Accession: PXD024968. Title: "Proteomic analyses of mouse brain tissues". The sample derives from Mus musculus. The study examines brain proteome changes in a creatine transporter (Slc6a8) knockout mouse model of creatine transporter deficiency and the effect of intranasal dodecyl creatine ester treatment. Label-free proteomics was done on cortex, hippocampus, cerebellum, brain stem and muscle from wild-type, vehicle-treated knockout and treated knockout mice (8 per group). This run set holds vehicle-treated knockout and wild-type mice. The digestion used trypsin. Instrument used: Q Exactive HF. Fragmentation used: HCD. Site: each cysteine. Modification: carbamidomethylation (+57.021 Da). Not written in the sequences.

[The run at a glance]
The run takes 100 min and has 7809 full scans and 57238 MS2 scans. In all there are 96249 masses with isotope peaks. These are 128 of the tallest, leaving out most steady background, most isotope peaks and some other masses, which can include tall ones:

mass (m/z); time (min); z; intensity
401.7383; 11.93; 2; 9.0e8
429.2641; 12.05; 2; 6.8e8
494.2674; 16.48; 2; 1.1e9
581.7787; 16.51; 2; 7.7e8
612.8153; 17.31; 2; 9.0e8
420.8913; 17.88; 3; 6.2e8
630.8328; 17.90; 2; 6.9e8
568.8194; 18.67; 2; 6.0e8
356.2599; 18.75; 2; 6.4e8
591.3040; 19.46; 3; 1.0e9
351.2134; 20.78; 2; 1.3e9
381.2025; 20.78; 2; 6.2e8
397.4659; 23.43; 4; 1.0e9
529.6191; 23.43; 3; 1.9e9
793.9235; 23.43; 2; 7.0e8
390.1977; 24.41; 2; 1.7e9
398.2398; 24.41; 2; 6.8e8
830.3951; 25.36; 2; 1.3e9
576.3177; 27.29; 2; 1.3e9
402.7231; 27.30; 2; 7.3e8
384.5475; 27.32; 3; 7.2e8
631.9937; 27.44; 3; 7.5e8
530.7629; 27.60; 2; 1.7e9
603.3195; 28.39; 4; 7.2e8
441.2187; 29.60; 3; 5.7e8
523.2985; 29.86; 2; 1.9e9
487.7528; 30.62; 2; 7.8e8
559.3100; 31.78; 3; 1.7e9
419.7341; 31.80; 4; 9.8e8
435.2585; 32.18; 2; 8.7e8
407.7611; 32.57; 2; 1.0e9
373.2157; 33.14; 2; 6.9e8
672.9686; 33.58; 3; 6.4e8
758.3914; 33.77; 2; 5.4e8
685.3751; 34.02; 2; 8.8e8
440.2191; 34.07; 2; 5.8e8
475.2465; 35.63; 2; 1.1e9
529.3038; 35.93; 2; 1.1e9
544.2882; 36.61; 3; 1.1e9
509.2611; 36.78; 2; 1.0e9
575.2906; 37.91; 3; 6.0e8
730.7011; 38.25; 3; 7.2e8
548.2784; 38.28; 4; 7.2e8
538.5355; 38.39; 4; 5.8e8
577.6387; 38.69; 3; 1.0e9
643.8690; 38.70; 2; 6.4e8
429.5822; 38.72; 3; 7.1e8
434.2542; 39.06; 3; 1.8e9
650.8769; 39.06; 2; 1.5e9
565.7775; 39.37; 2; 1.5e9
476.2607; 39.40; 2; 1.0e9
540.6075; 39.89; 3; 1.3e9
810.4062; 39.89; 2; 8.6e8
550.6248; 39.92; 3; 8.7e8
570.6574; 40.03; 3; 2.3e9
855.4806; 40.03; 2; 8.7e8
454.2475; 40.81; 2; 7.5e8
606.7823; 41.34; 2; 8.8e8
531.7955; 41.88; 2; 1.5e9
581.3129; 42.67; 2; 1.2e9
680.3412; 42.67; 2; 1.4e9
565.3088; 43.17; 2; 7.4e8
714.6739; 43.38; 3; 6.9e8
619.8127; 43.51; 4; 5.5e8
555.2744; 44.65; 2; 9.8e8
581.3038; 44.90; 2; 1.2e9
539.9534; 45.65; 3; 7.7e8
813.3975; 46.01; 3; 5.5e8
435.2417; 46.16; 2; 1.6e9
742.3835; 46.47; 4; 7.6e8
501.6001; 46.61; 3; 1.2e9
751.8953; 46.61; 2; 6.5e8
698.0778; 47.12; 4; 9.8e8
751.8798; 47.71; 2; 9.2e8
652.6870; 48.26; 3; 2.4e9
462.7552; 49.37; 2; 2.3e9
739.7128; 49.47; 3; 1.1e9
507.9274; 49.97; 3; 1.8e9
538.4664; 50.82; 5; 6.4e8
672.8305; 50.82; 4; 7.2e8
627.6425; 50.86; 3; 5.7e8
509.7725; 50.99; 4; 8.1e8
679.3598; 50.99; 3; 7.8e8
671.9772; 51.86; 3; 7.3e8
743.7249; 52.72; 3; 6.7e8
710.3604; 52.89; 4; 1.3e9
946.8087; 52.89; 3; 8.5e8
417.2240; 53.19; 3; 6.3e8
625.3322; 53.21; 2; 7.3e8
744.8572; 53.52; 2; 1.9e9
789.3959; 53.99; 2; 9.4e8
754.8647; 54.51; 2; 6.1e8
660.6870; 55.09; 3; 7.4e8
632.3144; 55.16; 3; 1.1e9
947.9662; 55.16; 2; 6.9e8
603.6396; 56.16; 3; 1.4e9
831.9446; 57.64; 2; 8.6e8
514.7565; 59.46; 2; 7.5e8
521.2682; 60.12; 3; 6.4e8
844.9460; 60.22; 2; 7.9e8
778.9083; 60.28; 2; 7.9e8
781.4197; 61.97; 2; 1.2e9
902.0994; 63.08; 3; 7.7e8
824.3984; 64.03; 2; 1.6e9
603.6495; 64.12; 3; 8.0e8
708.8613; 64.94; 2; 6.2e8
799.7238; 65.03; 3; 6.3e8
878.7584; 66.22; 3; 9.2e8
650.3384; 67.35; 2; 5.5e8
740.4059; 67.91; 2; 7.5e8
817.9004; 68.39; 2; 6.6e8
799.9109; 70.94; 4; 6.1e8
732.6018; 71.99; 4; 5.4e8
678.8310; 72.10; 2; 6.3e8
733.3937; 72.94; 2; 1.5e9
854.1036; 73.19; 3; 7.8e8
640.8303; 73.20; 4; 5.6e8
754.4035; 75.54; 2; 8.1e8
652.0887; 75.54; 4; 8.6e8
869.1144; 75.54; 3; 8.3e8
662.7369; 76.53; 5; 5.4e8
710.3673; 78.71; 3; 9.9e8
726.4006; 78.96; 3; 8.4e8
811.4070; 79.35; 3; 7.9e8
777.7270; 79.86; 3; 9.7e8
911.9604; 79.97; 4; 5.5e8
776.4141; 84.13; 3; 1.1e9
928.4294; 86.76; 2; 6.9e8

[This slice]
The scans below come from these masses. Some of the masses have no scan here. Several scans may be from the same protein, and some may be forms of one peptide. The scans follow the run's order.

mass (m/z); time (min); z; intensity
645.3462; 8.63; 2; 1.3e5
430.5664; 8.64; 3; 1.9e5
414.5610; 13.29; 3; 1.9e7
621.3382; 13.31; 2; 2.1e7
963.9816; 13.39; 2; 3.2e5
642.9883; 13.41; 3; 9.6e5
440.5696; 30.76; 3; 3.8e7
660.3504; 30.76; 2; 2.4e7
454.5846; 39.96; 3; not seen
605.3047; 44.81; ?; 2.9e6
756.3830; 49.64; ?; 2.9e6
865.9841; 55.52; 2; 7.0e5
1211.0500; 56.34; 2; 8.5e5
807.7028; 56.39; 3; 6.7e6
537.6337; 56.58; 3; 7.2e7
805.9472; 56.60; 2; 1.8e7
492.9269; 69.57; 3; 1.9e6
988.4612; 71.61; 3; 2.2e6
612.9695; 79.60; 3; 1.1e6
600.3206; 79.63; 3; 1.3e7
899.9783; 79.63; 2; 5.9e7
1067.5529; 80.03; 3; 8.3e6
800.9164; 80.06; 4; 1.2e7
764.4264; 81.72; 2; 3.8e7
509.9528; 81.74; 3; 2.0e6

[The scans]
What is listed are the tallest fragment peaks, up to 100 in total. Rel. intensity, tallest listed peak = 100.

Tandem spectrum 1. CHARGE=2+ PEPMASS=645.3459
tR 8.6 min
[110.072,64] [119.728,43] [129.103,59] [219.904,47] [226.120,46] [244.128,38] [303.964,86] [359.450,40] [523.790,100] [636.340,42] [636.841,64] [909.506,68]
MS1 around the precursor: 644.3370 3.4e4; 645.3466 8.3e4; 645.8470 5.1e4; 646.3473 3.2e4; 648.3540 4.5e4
Assignments: y8 = 909.51 | y9^2+ = 523.79 | b2 = 244.13 | y1-H2O = 129.10 | b2-H2O = 226.12 | p-H2O^2+ = 636.34 | p-NH3^2+ = 636.84 | Imm-H = 110.07
Proposed sequence: KDHGEYKATLK - uncertain

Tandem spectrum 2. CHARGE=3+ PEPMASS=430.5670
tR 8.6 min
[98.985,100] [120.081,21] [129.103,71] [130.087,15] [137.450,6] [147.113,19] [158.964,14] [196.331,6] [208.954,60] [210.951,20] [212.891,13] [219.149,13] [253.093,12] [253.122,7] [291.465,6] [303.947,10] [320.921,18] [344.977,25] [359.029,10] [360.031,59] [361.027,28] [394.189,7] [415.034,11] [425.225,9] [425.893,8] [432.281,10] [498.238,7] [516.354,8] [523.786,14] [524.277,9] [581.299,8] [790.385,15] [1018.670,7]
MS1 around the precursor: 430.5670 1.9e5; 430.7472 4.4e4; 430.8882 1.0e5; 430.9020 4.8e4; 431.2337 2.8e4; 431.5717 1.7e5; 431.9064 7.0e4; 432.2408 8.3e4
Assignments: y1 = 147.11 | y4 = 432.28 | y9^2+ = 523.79 | y10^2+ = 581.30 | y1-H2O = 129.10 | y1-NH3 = 130.09
Proposed sequence: KDHGEYKATLK - probable

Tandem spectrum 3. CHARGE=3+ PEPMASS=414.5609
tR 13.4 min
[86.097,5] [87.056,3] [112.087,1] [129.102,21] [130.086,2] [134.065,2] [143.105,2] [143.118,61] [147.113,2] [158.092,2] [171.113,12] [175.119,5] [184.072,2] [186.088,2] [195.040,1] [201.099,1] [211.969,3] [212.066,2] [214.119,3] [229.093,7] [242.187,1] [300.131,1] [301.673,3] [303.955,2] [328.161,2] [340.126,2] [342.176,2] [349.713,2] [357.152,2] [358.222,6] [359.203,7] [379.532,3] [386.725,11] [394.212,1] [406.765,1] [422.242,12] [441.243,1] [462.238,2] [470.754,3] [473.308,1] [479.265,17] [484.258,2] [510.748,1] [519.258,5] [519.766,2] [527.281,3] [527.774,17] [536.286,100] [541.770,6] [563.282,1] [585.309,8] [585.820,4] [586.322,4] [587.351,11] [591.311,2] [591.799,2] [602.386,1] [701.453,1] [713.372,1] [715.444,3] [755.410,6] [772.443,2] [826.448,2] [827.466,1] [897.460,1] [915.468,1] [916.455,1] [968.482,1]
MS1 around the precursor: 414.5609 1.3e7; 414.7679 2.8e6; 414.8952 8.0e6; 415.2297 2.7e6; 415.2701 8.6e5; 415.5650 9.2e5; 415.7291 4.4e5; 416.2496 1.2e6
Assignments: y1 = 175.12 | y3 = 359.20 | y5^2+ = 301.67 | y7 = 772.44 | y7^2+ = 386.73 | y8^2+ = 422.24 | y9^2+ = 479.27 | y10^2+ = 536.29 | y11^2+ = 585.82 | b2 = 171.11 | y1-NH3 = 158.09 | y3-NH3 = 342.18 | y5-NH3 = 585.31 | y7-NH3 = 755.41 | y8-NH3 = 826.45 | y9-NH3^2+ = 470.75 | y10-H2O^2+ = 527.28 | y10-NH3^2+ = 527.77 | a2 = 143.12 | NA internal = 186.09 | NN-CO internal = 201.10 | VN internal = 214.12 | NN internal = 229.09 | NNA internal = 300.13 | VNN internal = 328.16 | NNAG internal = 357.15 | Imm-L/I = 86.10 | Imm-N = 87.06 | Imm-R-NH3 = 112.09 | y11^2+ isotope = 586.32
Proposed sequence: AVNNAGISRPSR - secure

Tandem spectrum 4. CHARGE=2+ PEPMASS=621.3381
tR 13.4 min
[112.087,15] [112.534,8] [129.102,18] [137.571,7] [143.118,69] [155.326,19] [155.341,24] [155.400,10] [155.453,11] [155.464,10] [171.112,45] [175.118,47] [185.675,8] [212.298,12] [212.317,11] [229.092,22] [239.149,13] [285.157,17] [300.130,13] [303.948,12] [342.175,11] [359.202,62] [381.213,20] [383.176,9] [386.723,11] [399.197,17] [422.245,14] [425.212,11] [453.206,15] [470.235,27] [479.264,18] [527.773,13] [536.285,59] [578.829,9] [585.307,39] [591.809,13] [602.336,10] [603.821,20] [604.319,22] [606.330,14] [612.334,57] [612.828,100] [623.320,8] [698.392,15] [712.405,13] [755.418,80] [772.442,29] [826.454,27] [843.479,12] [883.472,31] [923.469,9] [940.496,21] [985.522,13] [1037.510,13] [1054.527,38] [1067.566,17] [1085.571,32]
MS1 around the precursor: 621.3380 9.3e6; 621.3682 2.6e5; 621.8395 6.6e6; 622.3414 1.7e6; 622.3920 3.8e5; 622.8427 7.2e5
Same neutral mass as scan 3, at another charge and at about the same time. The peaks in common include that scan's b2, y1, y3, y7, y7^2+, y8^2+, y9^2+ and y10^2+.
Assignments: y1 = 175.12 | y3 = 359.20 | y5 = 602.34 | y7 = 772.44 | y7^2+ = 386.72 | y8 = 843.48 | y8^2+ = 422.25 | y9^2+ = 479.26 | y10^2+ = 536.29 | b2 = 171.11 | b3 = 285.16 | b4 = 399.20 | b5 = 470.24 | b9 = 883.47 | b11 = 1067.57 | y3-NH3 = 342.18 | y5-NH3 = 585.31 | y6-NH3 = 698.39 | y7-NH3 = 755.42 | y8-NH3 = 826.45 | y9-NH3 = 940.50 | y10-NH3 = 1054.53 | y10-NH3^2+ = 527.77 | b5-NH3 = 453.21 | b7-NH3 = 623.32 | a2 = 143.12 | p-H2O^2+ = 612.33 | p-NH3^2+ = 612.83 | NN internal = 229.09 | NNA internal = 300.13 | Imm-R-NH3 = 112.09
Proposed sequence: AVNNAGISRPSR - secure

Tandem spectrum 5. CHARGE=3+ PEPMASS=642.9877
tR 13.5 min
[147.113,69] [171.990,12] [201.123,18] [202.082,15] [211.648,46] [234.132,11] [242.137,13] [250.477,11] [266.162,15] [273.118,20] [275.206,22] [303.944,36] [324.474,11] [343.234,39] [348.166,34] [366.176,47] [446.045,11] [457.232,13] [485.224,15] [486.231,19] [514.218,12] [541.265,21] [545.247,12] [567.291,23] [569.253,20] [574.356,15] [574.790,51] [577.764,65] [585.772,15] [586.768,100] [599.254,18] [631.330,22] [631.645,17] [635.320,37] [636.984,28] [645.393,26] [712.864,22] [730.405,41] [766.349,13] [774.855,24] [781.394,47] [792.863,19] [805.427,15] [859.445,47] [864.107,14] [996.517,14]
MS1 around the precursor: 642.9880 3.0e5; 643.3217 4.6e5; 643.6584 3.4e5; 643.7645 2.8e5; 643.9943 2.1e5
Assignments: y1 = 147.11 | y3 = 343.23 | y7 = 730.41 | y8 = 859.45 | y9 = 996.52 | y12^2+ = 712.86 | y13^2+ = 781.39 | b3 = 366.18 | b5 = 631.33 | b13^2+ = 792.86 | b3-H2O = 348.17 | b4-H2O = 485.22 | a2 = 201.12 | p-H2O^3+ = 636.98
Proposed sequence: EVHHKNWHEVNSSPVK - secure

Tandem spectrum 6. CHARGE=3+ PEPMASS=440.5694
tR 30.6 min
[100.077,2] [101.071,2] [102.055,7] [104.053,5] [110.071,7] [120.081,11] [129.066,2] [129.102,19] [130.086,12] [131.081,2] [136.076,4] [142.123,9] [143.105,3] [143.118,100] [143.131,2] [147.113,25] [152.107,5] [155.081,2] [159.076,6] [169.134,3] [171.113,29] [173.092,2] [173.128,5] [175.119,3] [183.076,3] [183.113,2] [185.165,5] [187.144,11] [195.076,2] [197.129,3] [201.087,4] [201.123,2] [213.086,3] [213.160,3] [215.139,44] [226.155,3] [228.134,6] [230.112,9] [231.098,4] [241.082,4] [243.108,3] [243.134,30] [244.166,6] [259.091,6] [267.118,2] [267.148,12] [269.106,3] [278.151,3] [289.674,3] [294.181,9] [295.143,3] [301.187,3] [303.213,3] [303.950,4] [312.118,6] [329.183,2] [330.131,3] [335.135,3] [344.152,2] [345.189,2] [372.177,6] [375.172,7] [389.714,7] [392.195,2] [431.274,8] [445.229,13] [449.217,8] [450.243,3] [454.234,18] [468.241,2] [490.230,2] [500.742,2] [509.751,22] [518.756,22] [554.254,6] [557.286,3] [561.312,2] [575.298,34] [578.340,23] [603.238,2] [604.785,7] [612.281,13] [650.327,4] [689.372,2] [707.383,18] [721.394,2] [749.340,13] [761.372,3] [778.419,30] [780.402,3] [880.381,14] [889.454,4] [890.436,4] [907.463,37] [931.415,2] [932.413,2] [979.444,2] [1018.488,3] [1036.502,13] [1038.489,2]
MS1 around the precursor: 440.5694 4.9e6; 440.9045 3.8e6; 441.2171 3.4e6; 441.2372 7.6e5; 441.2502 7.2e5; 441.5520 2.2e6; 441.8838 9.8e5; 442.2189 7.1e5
Assignments: y1 = 147.11 | y2 = 303.21 | y3 = 431.27 | y4 = 578.34 | y4^2+ = 289.67 | y5 = 707.38 | y6 = 778.42 | y6^2+ = 389.71 | y7 = 907.46 | y7^2+ = 454.23 | y8 = 1036.50 | y8^2+ = 518.76 | y9^2+ = 575.30 | b2 = 171.11 | y1-H2O = 129.10 | y1-NH3 = 130.09 | y4-NH3 = 561.31 | y5-H2O = 689.37 | y5-H2O^2+ = 345.19 | y7-H2O = 889.45 | y7-NH3 = 890.44 | y7-H2O^2+ = 445.23 | y8-H2O = 1018.49 | y8-H2O^2+ = 509.75 | a2 = 143.12 | EA-CO internal = 173.09 | EA-H2O internal = 183.08 | VL-CO internal = 185.17 | EA internal = 201.09 | VL internal = 213.16 | EE-CO internal = 231.10 | EE-H2O internal = 241.08 | LE internal = 243.13 | EE internal = 259.09 | EEA-H2O internal = 312.12 | EEA internal = 330.13 | LEE internal = 372.18 | Imm-Q = 101.07 | Imm-E = 102.06 | Imm-F = 120.08
Proposed sequence: AVLEEAEFQRK - secure
Apparently also in the isolation window: LTGAVMHYGNMK, 3+, precursor 441.22. Ions: b2 = 215.14 | y2 = 278.15 | y3 = 392.20 | y4 = 449.22 | y5 = 612.28 | y6 = 749.34 | y7 = 880.38 | y8 = 979.44

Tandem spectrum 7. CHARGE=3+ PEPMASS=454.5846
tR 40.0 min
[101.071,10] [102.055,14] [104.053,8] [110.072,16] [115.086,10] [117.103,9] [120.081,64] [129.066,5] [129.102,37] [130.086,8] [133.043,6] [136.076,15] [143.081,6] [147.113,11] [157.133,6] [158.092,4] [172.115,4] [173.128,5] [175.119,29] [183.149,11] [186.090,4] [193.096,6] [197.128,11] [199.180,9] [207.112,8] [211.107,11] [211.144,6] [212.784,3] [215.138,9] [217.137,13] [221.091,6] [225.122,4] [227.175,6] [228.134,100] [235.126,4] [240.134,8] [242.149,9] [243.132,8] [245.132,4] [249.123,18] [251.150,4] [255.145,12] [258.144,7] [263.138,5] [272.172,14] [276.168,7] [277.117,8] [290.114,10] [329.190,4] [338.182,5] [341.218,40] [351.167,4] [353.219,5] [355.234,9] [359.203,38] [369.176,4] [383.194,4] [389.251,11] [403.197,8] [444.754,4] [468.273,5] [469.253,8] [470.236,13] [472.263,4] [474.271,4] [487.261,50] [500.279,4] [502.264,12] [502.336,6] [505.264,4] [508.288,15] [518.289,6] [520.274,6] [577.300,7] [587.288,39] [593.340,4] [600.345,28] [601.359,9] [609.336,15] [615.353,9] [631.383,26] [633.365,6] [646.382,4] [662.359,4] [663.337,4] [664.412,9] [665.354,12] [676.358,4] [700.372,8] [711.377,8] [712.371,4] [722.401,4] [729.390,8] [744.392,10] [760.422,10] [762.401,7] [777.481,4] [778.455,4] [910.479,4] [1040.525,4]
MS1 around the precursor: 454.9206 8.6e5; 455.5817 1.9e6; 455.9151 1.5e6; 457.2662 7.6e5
Assignments: y1 = 175.12 | y2 = 272.17 | y3 = 359.20 | y4 = 487.26 | y5 = 600.35 | y6 = 729.39 | b2 = 258.14 | b3^2+ = 211.11 | b4 = 520.27 | b5 = 633.37 | b6 = 762.40 | y1-NH3 = 158.09 | y2-NH3 = 255.15 | y4-H2O = 469.25 | y4-NH3 = 470.24 | y4-H2O^2+ = 235.13 | y6-H2O = 711.38 | b2-H2O = 240.13 | b3-H2O = 403.20 | b4-H2O = 502.26 | b5-H2O = 615.35 | b6-H2O = 744.39 | a1 = 102.06 | YVLE internal = 505.26 | Imm-Q = 101.07 | Imm-Y = 136.08
Proposed sequence: EKYVLELQSPR - secure
Apparently also in the isolation window: RAPFDLFENKK, 3+, precursor 455.58. Ions: y1 = 147.11 | y3 = 389.25 | b4 = 472.26 | y4 = 518.29 | b5 = 587.29 | b6 = 700.37

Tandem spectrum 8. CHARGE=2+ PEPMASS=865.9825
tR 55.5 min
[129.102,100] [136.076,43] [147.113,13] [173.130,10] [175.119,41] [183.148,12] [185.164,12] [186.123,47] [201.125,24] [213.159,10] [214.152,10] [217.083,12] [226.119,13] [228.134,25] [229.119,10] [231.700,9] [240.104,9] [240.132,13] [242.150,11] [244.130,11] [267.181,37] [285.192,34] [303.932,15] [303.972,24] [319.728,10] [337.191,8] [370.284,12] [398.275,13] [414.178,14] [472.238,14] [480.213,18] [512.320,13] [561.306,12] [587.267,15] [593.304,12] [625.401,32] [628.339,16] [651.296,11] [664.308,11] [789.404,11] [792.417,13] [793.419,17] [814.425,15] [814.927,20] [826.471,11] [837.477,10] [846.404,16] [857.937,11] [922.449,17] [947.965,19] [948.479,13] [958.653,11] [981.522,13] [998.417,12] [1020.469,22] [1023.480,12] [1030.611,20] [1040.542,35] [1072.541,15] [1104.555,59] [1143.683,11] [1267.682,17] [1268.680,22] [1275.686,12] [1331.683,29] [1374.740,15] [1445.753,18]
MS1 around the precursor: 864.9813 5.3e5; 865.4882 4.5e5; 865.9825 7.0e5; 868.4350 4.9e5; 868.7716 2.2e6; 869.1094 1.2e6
Assignments: y1 = 147.11 | y4 = 480.21 | y5 = 593.30 | y7 = 793.42 | y10 = 1104.56 | y13 = 1331.68 | b2 = 186.12 | b3 = 285.19 | b4 = 398.28 | b6 = 512.32 | b7 = 625.40 | b9 = 837.48 | y1-H2O = 129.10 | y13-CH4SO = 1267.68 | b3-H2O = 267.18 | a4 = 370.28 | IGG internal = 228.13 | y13-CH4SO isotope = 1268.68
Proposed sequence: GKVIGGLPDVVTIM[Oxidation]EGK at M+2 - secure

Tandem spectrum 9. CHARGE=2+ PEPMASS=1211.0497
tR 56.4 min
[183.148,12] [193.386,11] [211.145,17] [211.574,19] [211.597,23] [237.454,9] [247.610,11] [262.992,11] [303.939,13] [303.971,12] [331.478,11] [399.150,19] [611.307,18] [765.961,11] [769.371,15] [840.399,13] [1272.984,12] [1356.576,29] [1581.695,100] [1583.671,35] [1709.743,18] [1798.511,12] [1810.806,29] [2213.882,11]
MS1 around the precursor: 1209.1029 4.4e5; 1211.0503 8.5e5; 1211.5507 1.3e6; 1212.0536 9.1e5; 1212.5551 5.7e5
Assignments: y11 = 1356.58 | y14 = 1581.70 | y16 = 1709.74 | y17 = 1810.81 | b4 = 399.15 | b6 = 611.31 | b8 = 769.37 | b9 = 840.40 | PL-CO internal = 183.15 | PL internal = 211.15
Proposed sequence: DADPLVTGAPGAPMDLQCHDANR - probable

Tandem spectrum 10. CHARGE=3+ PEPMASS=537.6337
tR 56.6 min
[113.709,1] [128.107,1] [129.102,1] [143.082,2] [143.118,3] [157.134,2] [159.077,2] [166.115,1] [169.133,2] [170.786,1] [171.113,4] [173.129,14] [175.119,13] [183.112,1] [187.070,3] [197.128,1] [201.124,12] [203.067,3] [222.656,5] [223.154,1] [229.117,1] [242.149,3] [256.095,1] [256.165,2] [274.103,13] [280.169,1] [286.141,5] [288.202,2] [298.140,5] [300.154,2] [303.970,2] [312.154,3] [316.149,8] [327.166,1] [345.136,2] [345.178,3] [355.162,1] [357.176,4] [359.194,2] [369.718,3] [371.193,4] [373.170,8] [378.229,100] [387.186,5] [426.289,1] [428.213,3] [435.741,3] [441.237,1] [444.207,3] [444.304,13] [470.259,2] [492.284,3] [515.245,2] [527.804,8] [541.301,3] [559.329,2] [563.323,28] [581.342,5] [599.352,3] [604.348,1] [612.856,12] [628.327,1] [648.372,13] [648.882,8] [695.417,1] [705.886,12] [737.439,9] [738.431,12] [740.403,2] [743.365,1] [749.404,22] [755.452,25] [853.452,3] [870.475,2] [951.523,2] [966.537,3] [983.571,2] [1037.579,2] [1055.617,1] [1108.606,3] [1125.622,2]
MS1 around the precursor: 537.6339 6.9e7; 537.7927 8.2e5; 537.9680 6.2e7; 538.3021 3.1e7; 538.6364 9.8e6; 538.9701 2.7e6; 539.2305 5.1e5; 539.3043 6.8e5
Assignments: y1 = 175.12 | y2^2+ = 166.12 | y3 = 444.30 | y3^2+ = 222.66 | y4 = 559.33 | y4^2+ = 280.17 | y6 = 755.45 | y6^2+ = 378.23 | y7 = 870.48 | y7^2+ = 435.74 | y8 = 983.57 | y8^2+ = 492.28 | y9^2+ = 527.80 | y10 = 1125.62 | y10^2+ = 563.32 | y11^2+ = 612.86 | y12^2+ = 648.37 | y13^2+ = 705.89 | y14^2+ = 749.40 | b2 = 201.12 | b3 = 316.15 | b4 = 387.19 | b7 = 628.33 | y6-H2O = 737.44 | y6-NH3 = 738.43 | y6-NH3^2+ = 369.72 | y7-NH3 = 853.45 | y8-NH3 = 966.54 | y9-NH3 = 1037.58 | y10-NH3 = 1108.61 | y11-NH3^2+ = 604.35 | y14-H2O^2+ = 740.40 | b2-H2O = 183.11 | b3-H2O = 298.14 | a2 = 173.13 | a4 = 359.19 | AA internal = 143.08 | AV-CO internal = 143.12 | DA-CO internal = 159.08 | PV-CO internal = 169.13 | AV internal = 171.11 | DA internal = 187.07 | PV internal = 197.13 | SD internal = 203.07 | LD internal = 229.12 | AVA internal = 242.15 | SDA-H2O internal = 256.10 | AAL internal = 256.17 | SDA internal = 274.10 | DAV internal = 286.14 | ALD internal = 300.15 | DPV internal = 312.15 | DAVA internal = 357.18 | AALD internal = 371.19 | SDAV internal = 373.17 | PVDLR internal = 581.34
Proposed sequence: ISDAVAALDPVDLRR - secure

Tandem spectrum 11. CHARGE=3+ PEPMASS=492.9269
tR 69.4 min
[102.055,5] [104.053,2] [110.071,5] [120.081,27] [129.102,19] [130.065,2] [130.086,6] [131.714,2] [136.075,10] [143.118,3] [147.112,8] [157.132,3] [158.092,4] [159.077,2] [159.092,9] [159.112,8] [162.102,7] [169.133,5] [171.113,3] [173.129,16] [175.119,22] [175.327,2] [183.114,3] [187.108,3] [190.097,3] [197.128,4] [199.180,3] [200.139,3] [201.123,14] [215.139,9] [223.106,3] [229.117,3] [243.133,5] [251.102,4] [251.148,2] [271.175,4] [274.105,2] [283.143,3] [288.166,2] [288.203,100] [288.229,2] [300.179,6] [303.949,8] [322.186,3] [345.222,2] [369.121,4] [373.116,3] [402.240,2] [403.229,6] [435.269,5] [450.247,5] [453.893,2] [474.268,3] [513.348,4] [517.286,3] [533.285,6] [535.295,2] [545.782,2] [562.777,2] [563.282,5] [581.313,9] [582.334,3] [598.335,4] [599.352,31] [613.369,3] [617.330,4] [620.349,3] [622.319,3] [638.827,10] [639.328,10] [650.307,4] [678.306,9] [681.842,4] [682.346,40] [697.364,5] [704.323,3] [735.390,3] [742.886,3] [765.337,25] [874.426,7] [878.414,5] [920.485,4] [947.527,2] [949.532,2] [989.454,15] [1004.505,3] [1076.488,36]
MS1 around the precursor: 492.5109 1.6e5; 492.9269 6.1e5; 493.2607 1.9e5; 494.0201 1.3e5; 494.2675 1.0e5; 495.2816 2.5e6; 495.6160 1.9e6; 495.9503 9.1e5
Relative to scan 10, this peptide measures about 134.12 Da lighter. The peaks in common include scan 10's b2 and y1. Moved by the same mass, divided by the ion's charge: that scan's y12^2+ to 581.31 (y11^2+ here), y13^2+ to 638.83 (y12^2+ here), y14^2+ to 682.35 (y13^2+ here).
Assignments: y1 = 175.12 | y2 = 288.20 | y3 = 403.23 | y5 = 599.35 | y5^2+ = 300.18 | y8 = 920.49 | y11^2+ = 581.31 | y12^2+ = 638.83 | y13^2+ = 682.35 | b2 = 201.12 | b9 = 878.41 | y1-NH3 = 158.09 | y2-NH3 = 271.18 | b2-H2O = 183.11 | a2 = 173.13 | AV-CO internal = 143.12 | PV-CO internal = 169.13 | AV internal = 171.11 | PV internal = 197.13 | LD[Cation:Na]-CO internal = 223.11 | DL internal = 229.12 | LD[Cation:Na] internal = 251.10 | SDA internal = 274.11 | y12^2+ isotope = 639.33
Proposed sequence: ISDAVAALDPVDLR, carrying a sodium ion in place of a proton (+21.982 Da) at an undetermined site - probable

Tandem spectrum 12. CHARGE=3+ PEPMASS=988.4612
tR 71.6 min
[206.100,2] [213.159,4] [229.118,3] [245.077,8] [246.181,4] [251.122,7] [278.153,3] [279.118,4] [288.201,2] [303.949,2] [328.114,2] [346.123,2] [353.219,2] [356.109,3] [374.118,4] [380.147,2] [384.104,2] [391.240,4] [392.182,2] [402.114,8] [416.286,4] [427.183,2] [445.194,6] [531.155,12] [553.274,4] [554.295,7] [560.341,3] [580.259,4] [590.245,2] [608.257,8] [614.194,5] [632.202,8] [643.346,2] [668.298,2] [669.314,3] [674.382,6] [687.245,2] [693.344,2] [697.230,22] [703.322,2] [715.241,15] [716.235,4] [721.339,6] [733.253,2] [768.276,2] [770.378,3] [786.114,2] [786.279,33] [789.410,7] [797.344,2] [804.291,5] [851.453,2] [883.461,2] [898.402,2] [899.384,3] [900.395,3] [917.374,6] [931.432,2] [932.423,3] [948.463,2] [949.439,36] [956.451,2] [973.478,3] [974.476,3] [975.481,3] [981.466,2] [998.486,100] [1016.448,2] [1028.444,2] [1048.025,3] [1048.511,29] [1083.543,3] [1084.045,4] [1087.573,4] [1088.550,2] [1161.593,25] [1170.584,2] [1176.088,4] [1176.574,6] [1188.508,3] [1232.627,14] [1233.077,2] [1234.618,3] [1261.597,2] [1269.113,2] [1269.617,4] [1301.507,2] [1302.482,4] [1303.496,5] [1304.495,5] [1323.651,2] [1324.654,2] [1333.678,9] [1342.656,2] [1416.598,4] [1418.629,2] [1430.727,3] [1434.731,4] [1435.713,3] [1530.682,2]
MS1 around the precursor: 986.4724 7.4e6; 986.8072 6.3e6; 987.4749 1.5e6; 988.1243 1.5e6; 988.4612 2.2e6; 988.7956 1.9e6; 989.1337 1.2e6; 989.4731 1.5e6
Assignments: y2 = 288.20 | y7 = 851.45 | y11 = 1324.65 | y16^2+ = 948.46 | y18^2+ = 1048.51 | y19^2+ = 1084.05 | y21^2+ = 1176.57 | y23^2+ = 1269.62 | b2 = 279.12 | b7 = 797.34 | a2 = 251.12
Proposed sequence: MFFGEGQASLSFSHLN[Deamidated]KDDEGLYTLR - uncertain

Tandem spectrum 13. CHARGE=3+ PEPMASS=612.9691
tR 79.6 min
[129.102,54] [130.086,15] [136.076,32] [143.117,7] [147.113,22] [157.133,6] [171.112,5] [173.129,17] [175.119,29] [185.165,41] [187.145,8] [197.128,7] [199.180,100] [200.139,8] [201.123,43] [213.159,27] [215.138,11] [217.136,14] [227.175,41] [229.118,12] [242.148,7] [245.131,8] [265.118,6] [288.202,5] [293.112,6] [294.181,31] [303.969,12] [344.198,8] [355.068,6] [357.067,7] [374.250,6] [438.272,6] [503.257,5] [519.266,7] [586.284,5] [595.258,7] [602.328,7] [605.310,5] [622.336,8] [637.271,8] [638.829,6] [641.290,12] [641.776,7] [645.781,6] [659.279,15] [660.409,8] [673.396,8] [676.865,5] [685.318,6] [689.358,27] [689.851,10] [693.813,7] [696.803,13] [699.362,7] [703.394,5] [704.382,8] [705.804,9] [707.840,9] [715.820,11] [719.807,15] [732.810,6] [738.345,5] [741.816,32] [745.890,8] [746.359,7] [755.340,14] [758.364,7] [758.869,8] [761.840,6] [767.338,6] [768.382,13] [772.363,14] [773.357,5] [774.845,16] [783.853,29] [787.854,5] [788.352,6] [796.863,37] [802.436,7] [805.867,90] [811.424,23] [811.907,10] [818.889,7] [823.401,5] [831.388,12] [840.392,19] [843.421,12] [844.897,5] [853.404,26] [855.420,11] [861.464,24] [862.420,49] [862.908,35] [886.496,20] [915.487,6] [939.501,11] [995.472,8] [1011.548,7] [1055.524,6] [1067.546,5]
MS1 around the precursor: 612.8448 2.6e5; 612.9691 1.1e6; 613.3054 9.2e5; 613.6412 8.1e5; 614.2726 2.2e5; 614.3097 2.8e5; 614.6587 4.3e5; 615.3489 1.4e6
Assignments: y1 = 147.11 | y2 = 294.18 | y4 = 586.28 | y5 = 699.36 | y7 = 843.42 | y12^2+ = 705.80 | y13^2+ = 755.34 | y14^2+ = 805.87 | y15^2+ = 862.42 | b2 = 227.18 | y1-H2O = 129.10 | y1-NH3 = 130.09 | y6-H2O = 768.38 | y12-H2O^2+ = 696.80 | y14-H2O^2+ = 796.86 | y15-H2O^2+ = 853.40 | a2 = 199.18 | Imm-Y = 136.08
Proposed sequence: ILTVEGLTEGSLYEFK with a calcium ion in place of two protons (+37.947 Da); the site is not settled - probable

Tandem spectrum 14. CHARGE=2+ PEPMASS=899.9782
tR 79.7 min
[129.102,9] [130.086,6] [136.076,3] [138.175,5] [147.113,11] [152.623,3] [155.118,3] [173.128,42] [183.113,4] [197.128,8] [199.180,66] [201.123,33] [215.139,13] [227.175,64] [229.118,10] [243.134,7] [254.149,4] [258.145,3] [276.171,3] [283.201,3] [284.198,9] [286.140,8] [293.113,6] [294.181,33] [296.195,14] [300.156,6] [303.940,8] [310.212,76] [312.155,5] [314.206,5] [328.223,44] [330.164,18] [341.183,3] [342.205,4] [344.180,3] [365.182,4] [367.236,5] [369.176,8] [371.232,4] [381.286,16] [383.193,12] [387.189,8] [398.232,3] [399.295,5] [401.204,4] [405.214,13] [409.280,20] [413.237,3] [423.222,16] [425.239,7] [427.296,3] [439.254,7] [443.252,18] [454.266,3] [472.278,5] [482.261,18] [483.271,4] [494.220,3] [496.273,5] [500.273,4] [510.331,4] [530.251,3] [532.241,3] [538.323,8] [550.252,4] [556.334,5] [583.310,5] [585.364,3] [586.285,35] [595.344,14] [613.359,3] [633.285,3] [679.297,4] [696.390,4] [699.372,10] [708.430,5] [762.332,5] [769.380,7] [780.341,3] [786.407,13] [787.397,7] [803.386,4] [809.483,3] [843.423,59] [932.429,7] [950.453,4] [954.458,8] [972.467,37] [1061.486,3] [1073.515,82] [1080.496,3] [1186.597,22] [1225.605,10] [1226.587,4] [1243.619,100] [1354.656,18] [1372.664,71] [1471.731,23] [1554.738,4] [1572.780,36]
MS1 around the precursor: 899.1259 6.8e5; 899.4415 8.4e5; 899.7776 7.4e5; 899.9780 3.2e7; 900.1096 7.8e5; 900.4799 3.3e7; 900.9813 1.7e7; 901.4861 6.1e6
Against scan 13, this peptide measures about 37.94 Da lighter. Shared peaks include scan 13's b2, y1, y2, y4, y5 and y7.
Assignments: y1 = 147.11 | y2 = 294.18 | y3 = 423.22 | y4 = 586.29 | y5 = 699.37 | y6 = 786.41 | y7 = 843.42 | y8 = 972.47 | y9 = 1073.52 | y10 = 1186.60 | y11 = 1243.62 | y12 = 1372.66 | y13 = 1471.73 | y14 = 1572.78 | b2 = 227.18 | b3 = 328.22 | b4 = 427.30 | b5 = 556.33 | b6 = 613.36 | y1-H2O = 129.10 | y1-NH3 = 130.09 | y2-H2O = 276.17 | y3-H2O = 405.21 | y6-NH3 = 769.38 | y8-H2O = 954.46 | y11-H2O = 1225.61 | y11-NH3 = 1226.59 | y12-H2O = 1354.66 | b3-H2O = 310.21 | b4-H2O = 409.28 | b5-H2O = 538.32 | b6-H2O = 595.34 | b7-H2O = 708.43 | b8-H2O = 809.48 | a2 = 199.18 | a4 = 399.30 | a6 = 585.36 | TV-CO internal = 173.13 | TV-H2O internal = 183.11 | LT-H2O internal = 197.13 | TV internal = 201.12 | LT internal = 215.14 | VE internal = 229.12 | GSL internal = 258.15 | VEG internal = 286.14 | YE internal = 293.11 | LTV-H2O internal = 296.20 | EGL internal = 300.16 | TVE-H2O internal = 312.16 | LTV internal = 314.21 | TVE internal = 330.16 | LTE internal = 344.18 | TVEG internal = 387.19 | EGLT internal = 401.20 | LTVE internal = 443.25 | Imm-Y = 136.08
Proposed sequence: ILTVEGLTEGSLYEFK - secure

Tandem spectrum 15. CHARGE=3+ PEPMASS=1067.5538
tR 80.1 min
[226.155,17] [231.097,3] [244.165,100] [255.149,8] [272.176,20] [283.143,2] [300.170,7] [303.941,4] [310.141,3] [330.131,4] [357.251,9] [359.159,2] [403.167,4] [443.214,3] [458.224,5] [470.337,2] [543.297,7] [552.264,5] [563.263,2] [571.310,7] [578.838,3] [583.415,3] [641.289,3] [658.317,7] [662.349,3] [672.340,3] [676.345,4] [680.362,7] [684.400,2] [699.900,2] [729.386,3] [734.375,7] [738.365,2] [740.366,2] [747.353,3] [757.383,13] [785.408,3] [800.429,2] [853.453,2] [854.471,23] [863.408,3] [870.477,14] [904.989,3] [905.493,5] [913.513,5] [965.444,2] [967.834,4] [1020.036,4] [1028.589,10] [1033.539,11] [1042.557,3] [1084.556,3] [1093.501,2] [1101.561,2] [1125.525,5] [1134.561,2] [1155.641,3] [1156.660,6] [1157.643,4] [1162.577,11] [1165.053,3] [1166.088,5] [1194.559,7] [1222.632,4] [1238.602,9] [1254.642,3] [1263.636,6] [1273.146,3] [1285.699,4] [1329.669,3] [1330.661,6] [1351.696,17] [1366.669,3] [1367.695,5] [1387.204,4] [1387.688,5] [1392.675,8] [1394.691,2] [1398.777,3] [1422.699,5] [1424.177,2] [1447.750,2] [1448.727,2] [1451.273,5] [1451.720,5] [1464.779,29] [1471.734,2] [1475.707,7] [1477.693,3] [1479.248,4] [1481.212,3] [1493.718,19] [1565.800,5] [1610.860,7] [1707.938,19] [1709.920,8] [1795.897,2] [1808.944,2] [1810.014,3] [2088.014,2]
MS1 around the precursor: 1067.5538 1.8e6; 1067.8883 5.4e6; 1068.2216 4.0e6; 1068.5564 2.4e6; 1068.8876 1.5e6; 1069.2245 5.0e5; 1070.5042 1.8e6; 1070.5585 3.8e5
Assignments: y2 = 244.17 | y3 = 357.25 | y4 = 470.34 | y5 = 583.42 | y9 = 1028.59 | y10 = 1156.66 | y10^2+ = 578.84 | y11 = 1285.70 | y12 = 1398.78 | y12^2+ = 699.90 | y14 = 1610.86 | y15 = 1707.94 | y15^2+ = 854.47 | y16^2+ = 904.99 | y18^2+ = 1020.04 | y19^2+ = 1084.56 | y20^2+ = 1166.09 | y21^2+ = 1222.63 | y23^2+ = 1329.67 | y24^2+ = 1387.20 | y25^2+ = 1451.27 | y25^3+ = 967.83 | b2 = 300.17 | b4 = 543.30 | b5 = 658.32 | b6 = 757.38 | b7 = 870.48 | b8 = 1033.54 | b9 = 1162.58 | b10 = 1263.64 | b11 = 1392.68 | b12 = 1493.72 | b12^2+ = 747.35 | b24^2+ = 1422.70 | b25^2+ = 1479.25 | y2-H2O = 226.16 | b5-NH3 = 641.29 | b6-NH3 = 740.37 | b7-NH3 = 853.45 | b12-H2O = 1475.71 | b12-H2O^2+ = 738.37 | a2 = 272.18 | ET internal = 231.10 | PPD internal = 310.14 | DDV internal = 330.13 | CEL internal = 403.17 | DDVL internal = 443.21 | KDDV internal = 458.22 | PPDLE internal = 552.26 | PPDLEK internal = 680.36 | y16^2+ isotope = 905.49
Proposed sequence: WLKDDVLYETETPPDLEKGVCELLIPK - secure

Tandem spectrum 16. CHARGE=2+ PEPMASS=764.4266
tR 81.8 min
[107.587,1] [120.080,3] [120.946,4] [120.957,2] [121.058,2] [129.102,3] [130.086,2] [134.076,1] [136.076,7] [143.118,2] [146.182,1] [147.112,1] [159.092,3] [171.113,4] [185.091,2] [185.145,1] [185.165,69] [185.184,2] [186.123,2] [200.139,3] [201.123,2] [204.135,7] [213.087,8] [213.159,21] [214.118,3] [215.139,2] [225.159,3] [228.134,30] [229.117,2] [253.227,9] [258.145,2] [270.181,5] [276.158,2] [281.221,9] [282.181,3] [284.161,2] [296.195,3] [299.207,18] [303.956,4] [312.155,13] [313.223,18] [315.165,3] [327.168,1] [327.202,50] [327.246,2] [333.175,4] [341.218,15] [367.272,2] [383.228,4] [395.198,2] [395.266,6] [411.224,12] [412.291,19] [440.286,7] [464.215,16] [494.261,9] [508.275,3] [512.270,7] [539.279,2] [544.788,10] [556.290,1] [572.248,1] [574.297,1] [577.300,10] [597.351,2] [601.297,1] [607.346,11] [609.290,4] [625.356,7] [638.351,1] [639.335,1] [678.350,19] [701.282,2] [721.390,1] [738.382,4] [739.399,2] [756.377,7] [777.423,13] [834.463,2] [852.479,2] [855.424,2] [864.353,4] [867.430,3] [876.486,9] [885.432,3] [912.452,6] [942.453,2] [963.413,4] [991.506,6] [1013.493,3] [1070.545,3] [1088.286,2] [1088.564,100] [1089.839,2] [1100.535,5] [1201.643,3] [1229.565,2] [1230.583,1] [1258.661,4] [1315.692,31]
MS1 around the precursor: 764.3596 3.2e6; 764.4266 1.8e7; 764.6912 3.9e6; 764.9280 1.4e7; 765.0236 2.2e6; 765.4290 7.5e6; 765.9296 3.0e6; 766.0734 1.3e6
Assignments: y1 = 147.11 | y2 = 204.14 | y3 = 333.18 | y4 = 464.22 | y5 = 577.30 | y6 = 678.35 | y7 = 777.42 | y8 = 876.49 | y9 = 991.51 | y10 = 1088.56 | y10^2+ = 544.79 | y11 = 1201.64 | y12 = 1258.66 | y13 = 1315.69 | b2 = 213.16 | b3 = 270.18 | b4 = 327.20 | b5 = 440.29 | y1-H2O = 129.10 | y1-NH3 = 130.09 | y2-H2O = 186.12 | y3-H2O = 315.17 | y10-H2O = 1070.55 | a2 = 185.17 | a4 = 299.21 | a5 = 412.29 | IG-CO internal = 143.12 | IG internal = 171.11 | PD-CO internal = 185.09 | VT internal = 201.12 | PD internal = 213.09 | TI internal = 215.14 | IGG internal = 228.13 | PDV internal = 312.16 | IGGL internal = 341.22 | PDVV internal = 411.22 | PDVVT internal = 512.27 | PDVVTI internal = 625.36
Proposed sequence: VIGGLPDVVTIMEGK - secure
Apparently also in the isolation window: WGEAGAEYVVESTGVFTTMEK, 3+, precursor 764.36. Ions: b6 = 572.25 | y5 = 609.29 | y7 = 855.42 | b8 = 864.35 | y8 = 912.45 | b9 = 963.41 | y9 = 1013.49 | y11 = 1229.57

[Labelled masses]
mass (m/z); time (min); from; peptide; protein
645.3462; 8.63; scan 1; KDHGEYKATLK (uncertain); Myom2, if the peptide is right
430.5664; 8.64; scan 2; KDHGEYKATLK; Myom2
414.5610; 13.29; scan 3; AVNNAGISRPSR; Myom2
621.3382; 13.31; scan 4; AVNNAGISRPSR; Myom2
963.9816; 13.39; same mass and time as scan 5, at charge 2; EVHHKNWHEVNSSPVK; Myom2
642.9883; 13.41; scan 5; EVHHKNWHEVNSSPVK; Myom2
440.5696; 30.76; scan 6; AVLEEAEFQRK; Myom2
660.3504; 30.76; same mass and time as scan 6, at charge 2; AVLEEAEFQRK; Myom2
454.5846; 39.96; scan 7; EKYVLELQSPR; Pdlim7
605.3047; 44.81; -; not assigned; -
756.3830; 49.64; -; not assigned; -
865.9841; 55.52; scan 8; GKVIGGLPDVVTIM[Oxidation]EGK at M+2; Myom2
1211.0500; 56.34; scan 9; DADPLVTGAPGAPMDLQCHDANR; Myom2
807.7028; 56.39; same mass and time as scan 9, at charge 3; DADPLVTGAPGAPMDLQCHDANR; Myom2
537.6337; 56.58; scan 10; ISDAVAALDPVDLRR; Myom2
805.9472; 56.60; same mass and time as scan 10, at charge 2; ISDAVAALDPVDLRR; Myom2
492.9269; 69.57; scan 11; ISDAVAALDPVDLR, carrying a sodium ion in place of a proton (+21.982 Da) at an undetermined site; Myom2
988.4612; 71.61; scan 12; MFFGEGQASLSFSHLN[Deamidated]KDDEGLYTLR (only a guess); Myom2, if the peptide is right
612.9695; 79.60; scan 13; ILTVEGLTEGSLYEFK with a calcium ion in place of two protons (+37.947 Da) (unlocalised); Myom2
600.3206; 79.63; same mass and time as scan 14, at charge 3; ILTVEGLTEGSLYEFK; Myom2
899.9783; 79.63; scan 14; ILTVEGLTEGSLYEFK; Myom2
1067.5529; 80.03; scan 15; WLKDDVLYETETPPDLEKGVCELLIPK; Myom2
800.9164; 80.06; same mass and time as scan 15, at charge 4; WLKDDVLYETETPPDLEKGVCELLIPK; Myom2
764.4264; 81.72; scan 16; VIGGLPDVVTIMEGK; Myom2
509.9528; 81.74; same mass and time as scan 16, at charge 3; VIGGLPDVVTIMEGK; Myom2

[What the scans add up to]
- Scans 2, 3, 4, 5, 6, 8, 9, 10, 11, 13, 14, 15 and 16: 11 peptides of Myomesin 2 (Myom2, Q14BI5). These scans cover residues 374-396, 459-485, 751-766, 769-784, 1112-1122, 1163-1189, 1193-1203 and 1344-1360 of its 1463 residues. Scans 1 and 12 may belong here too.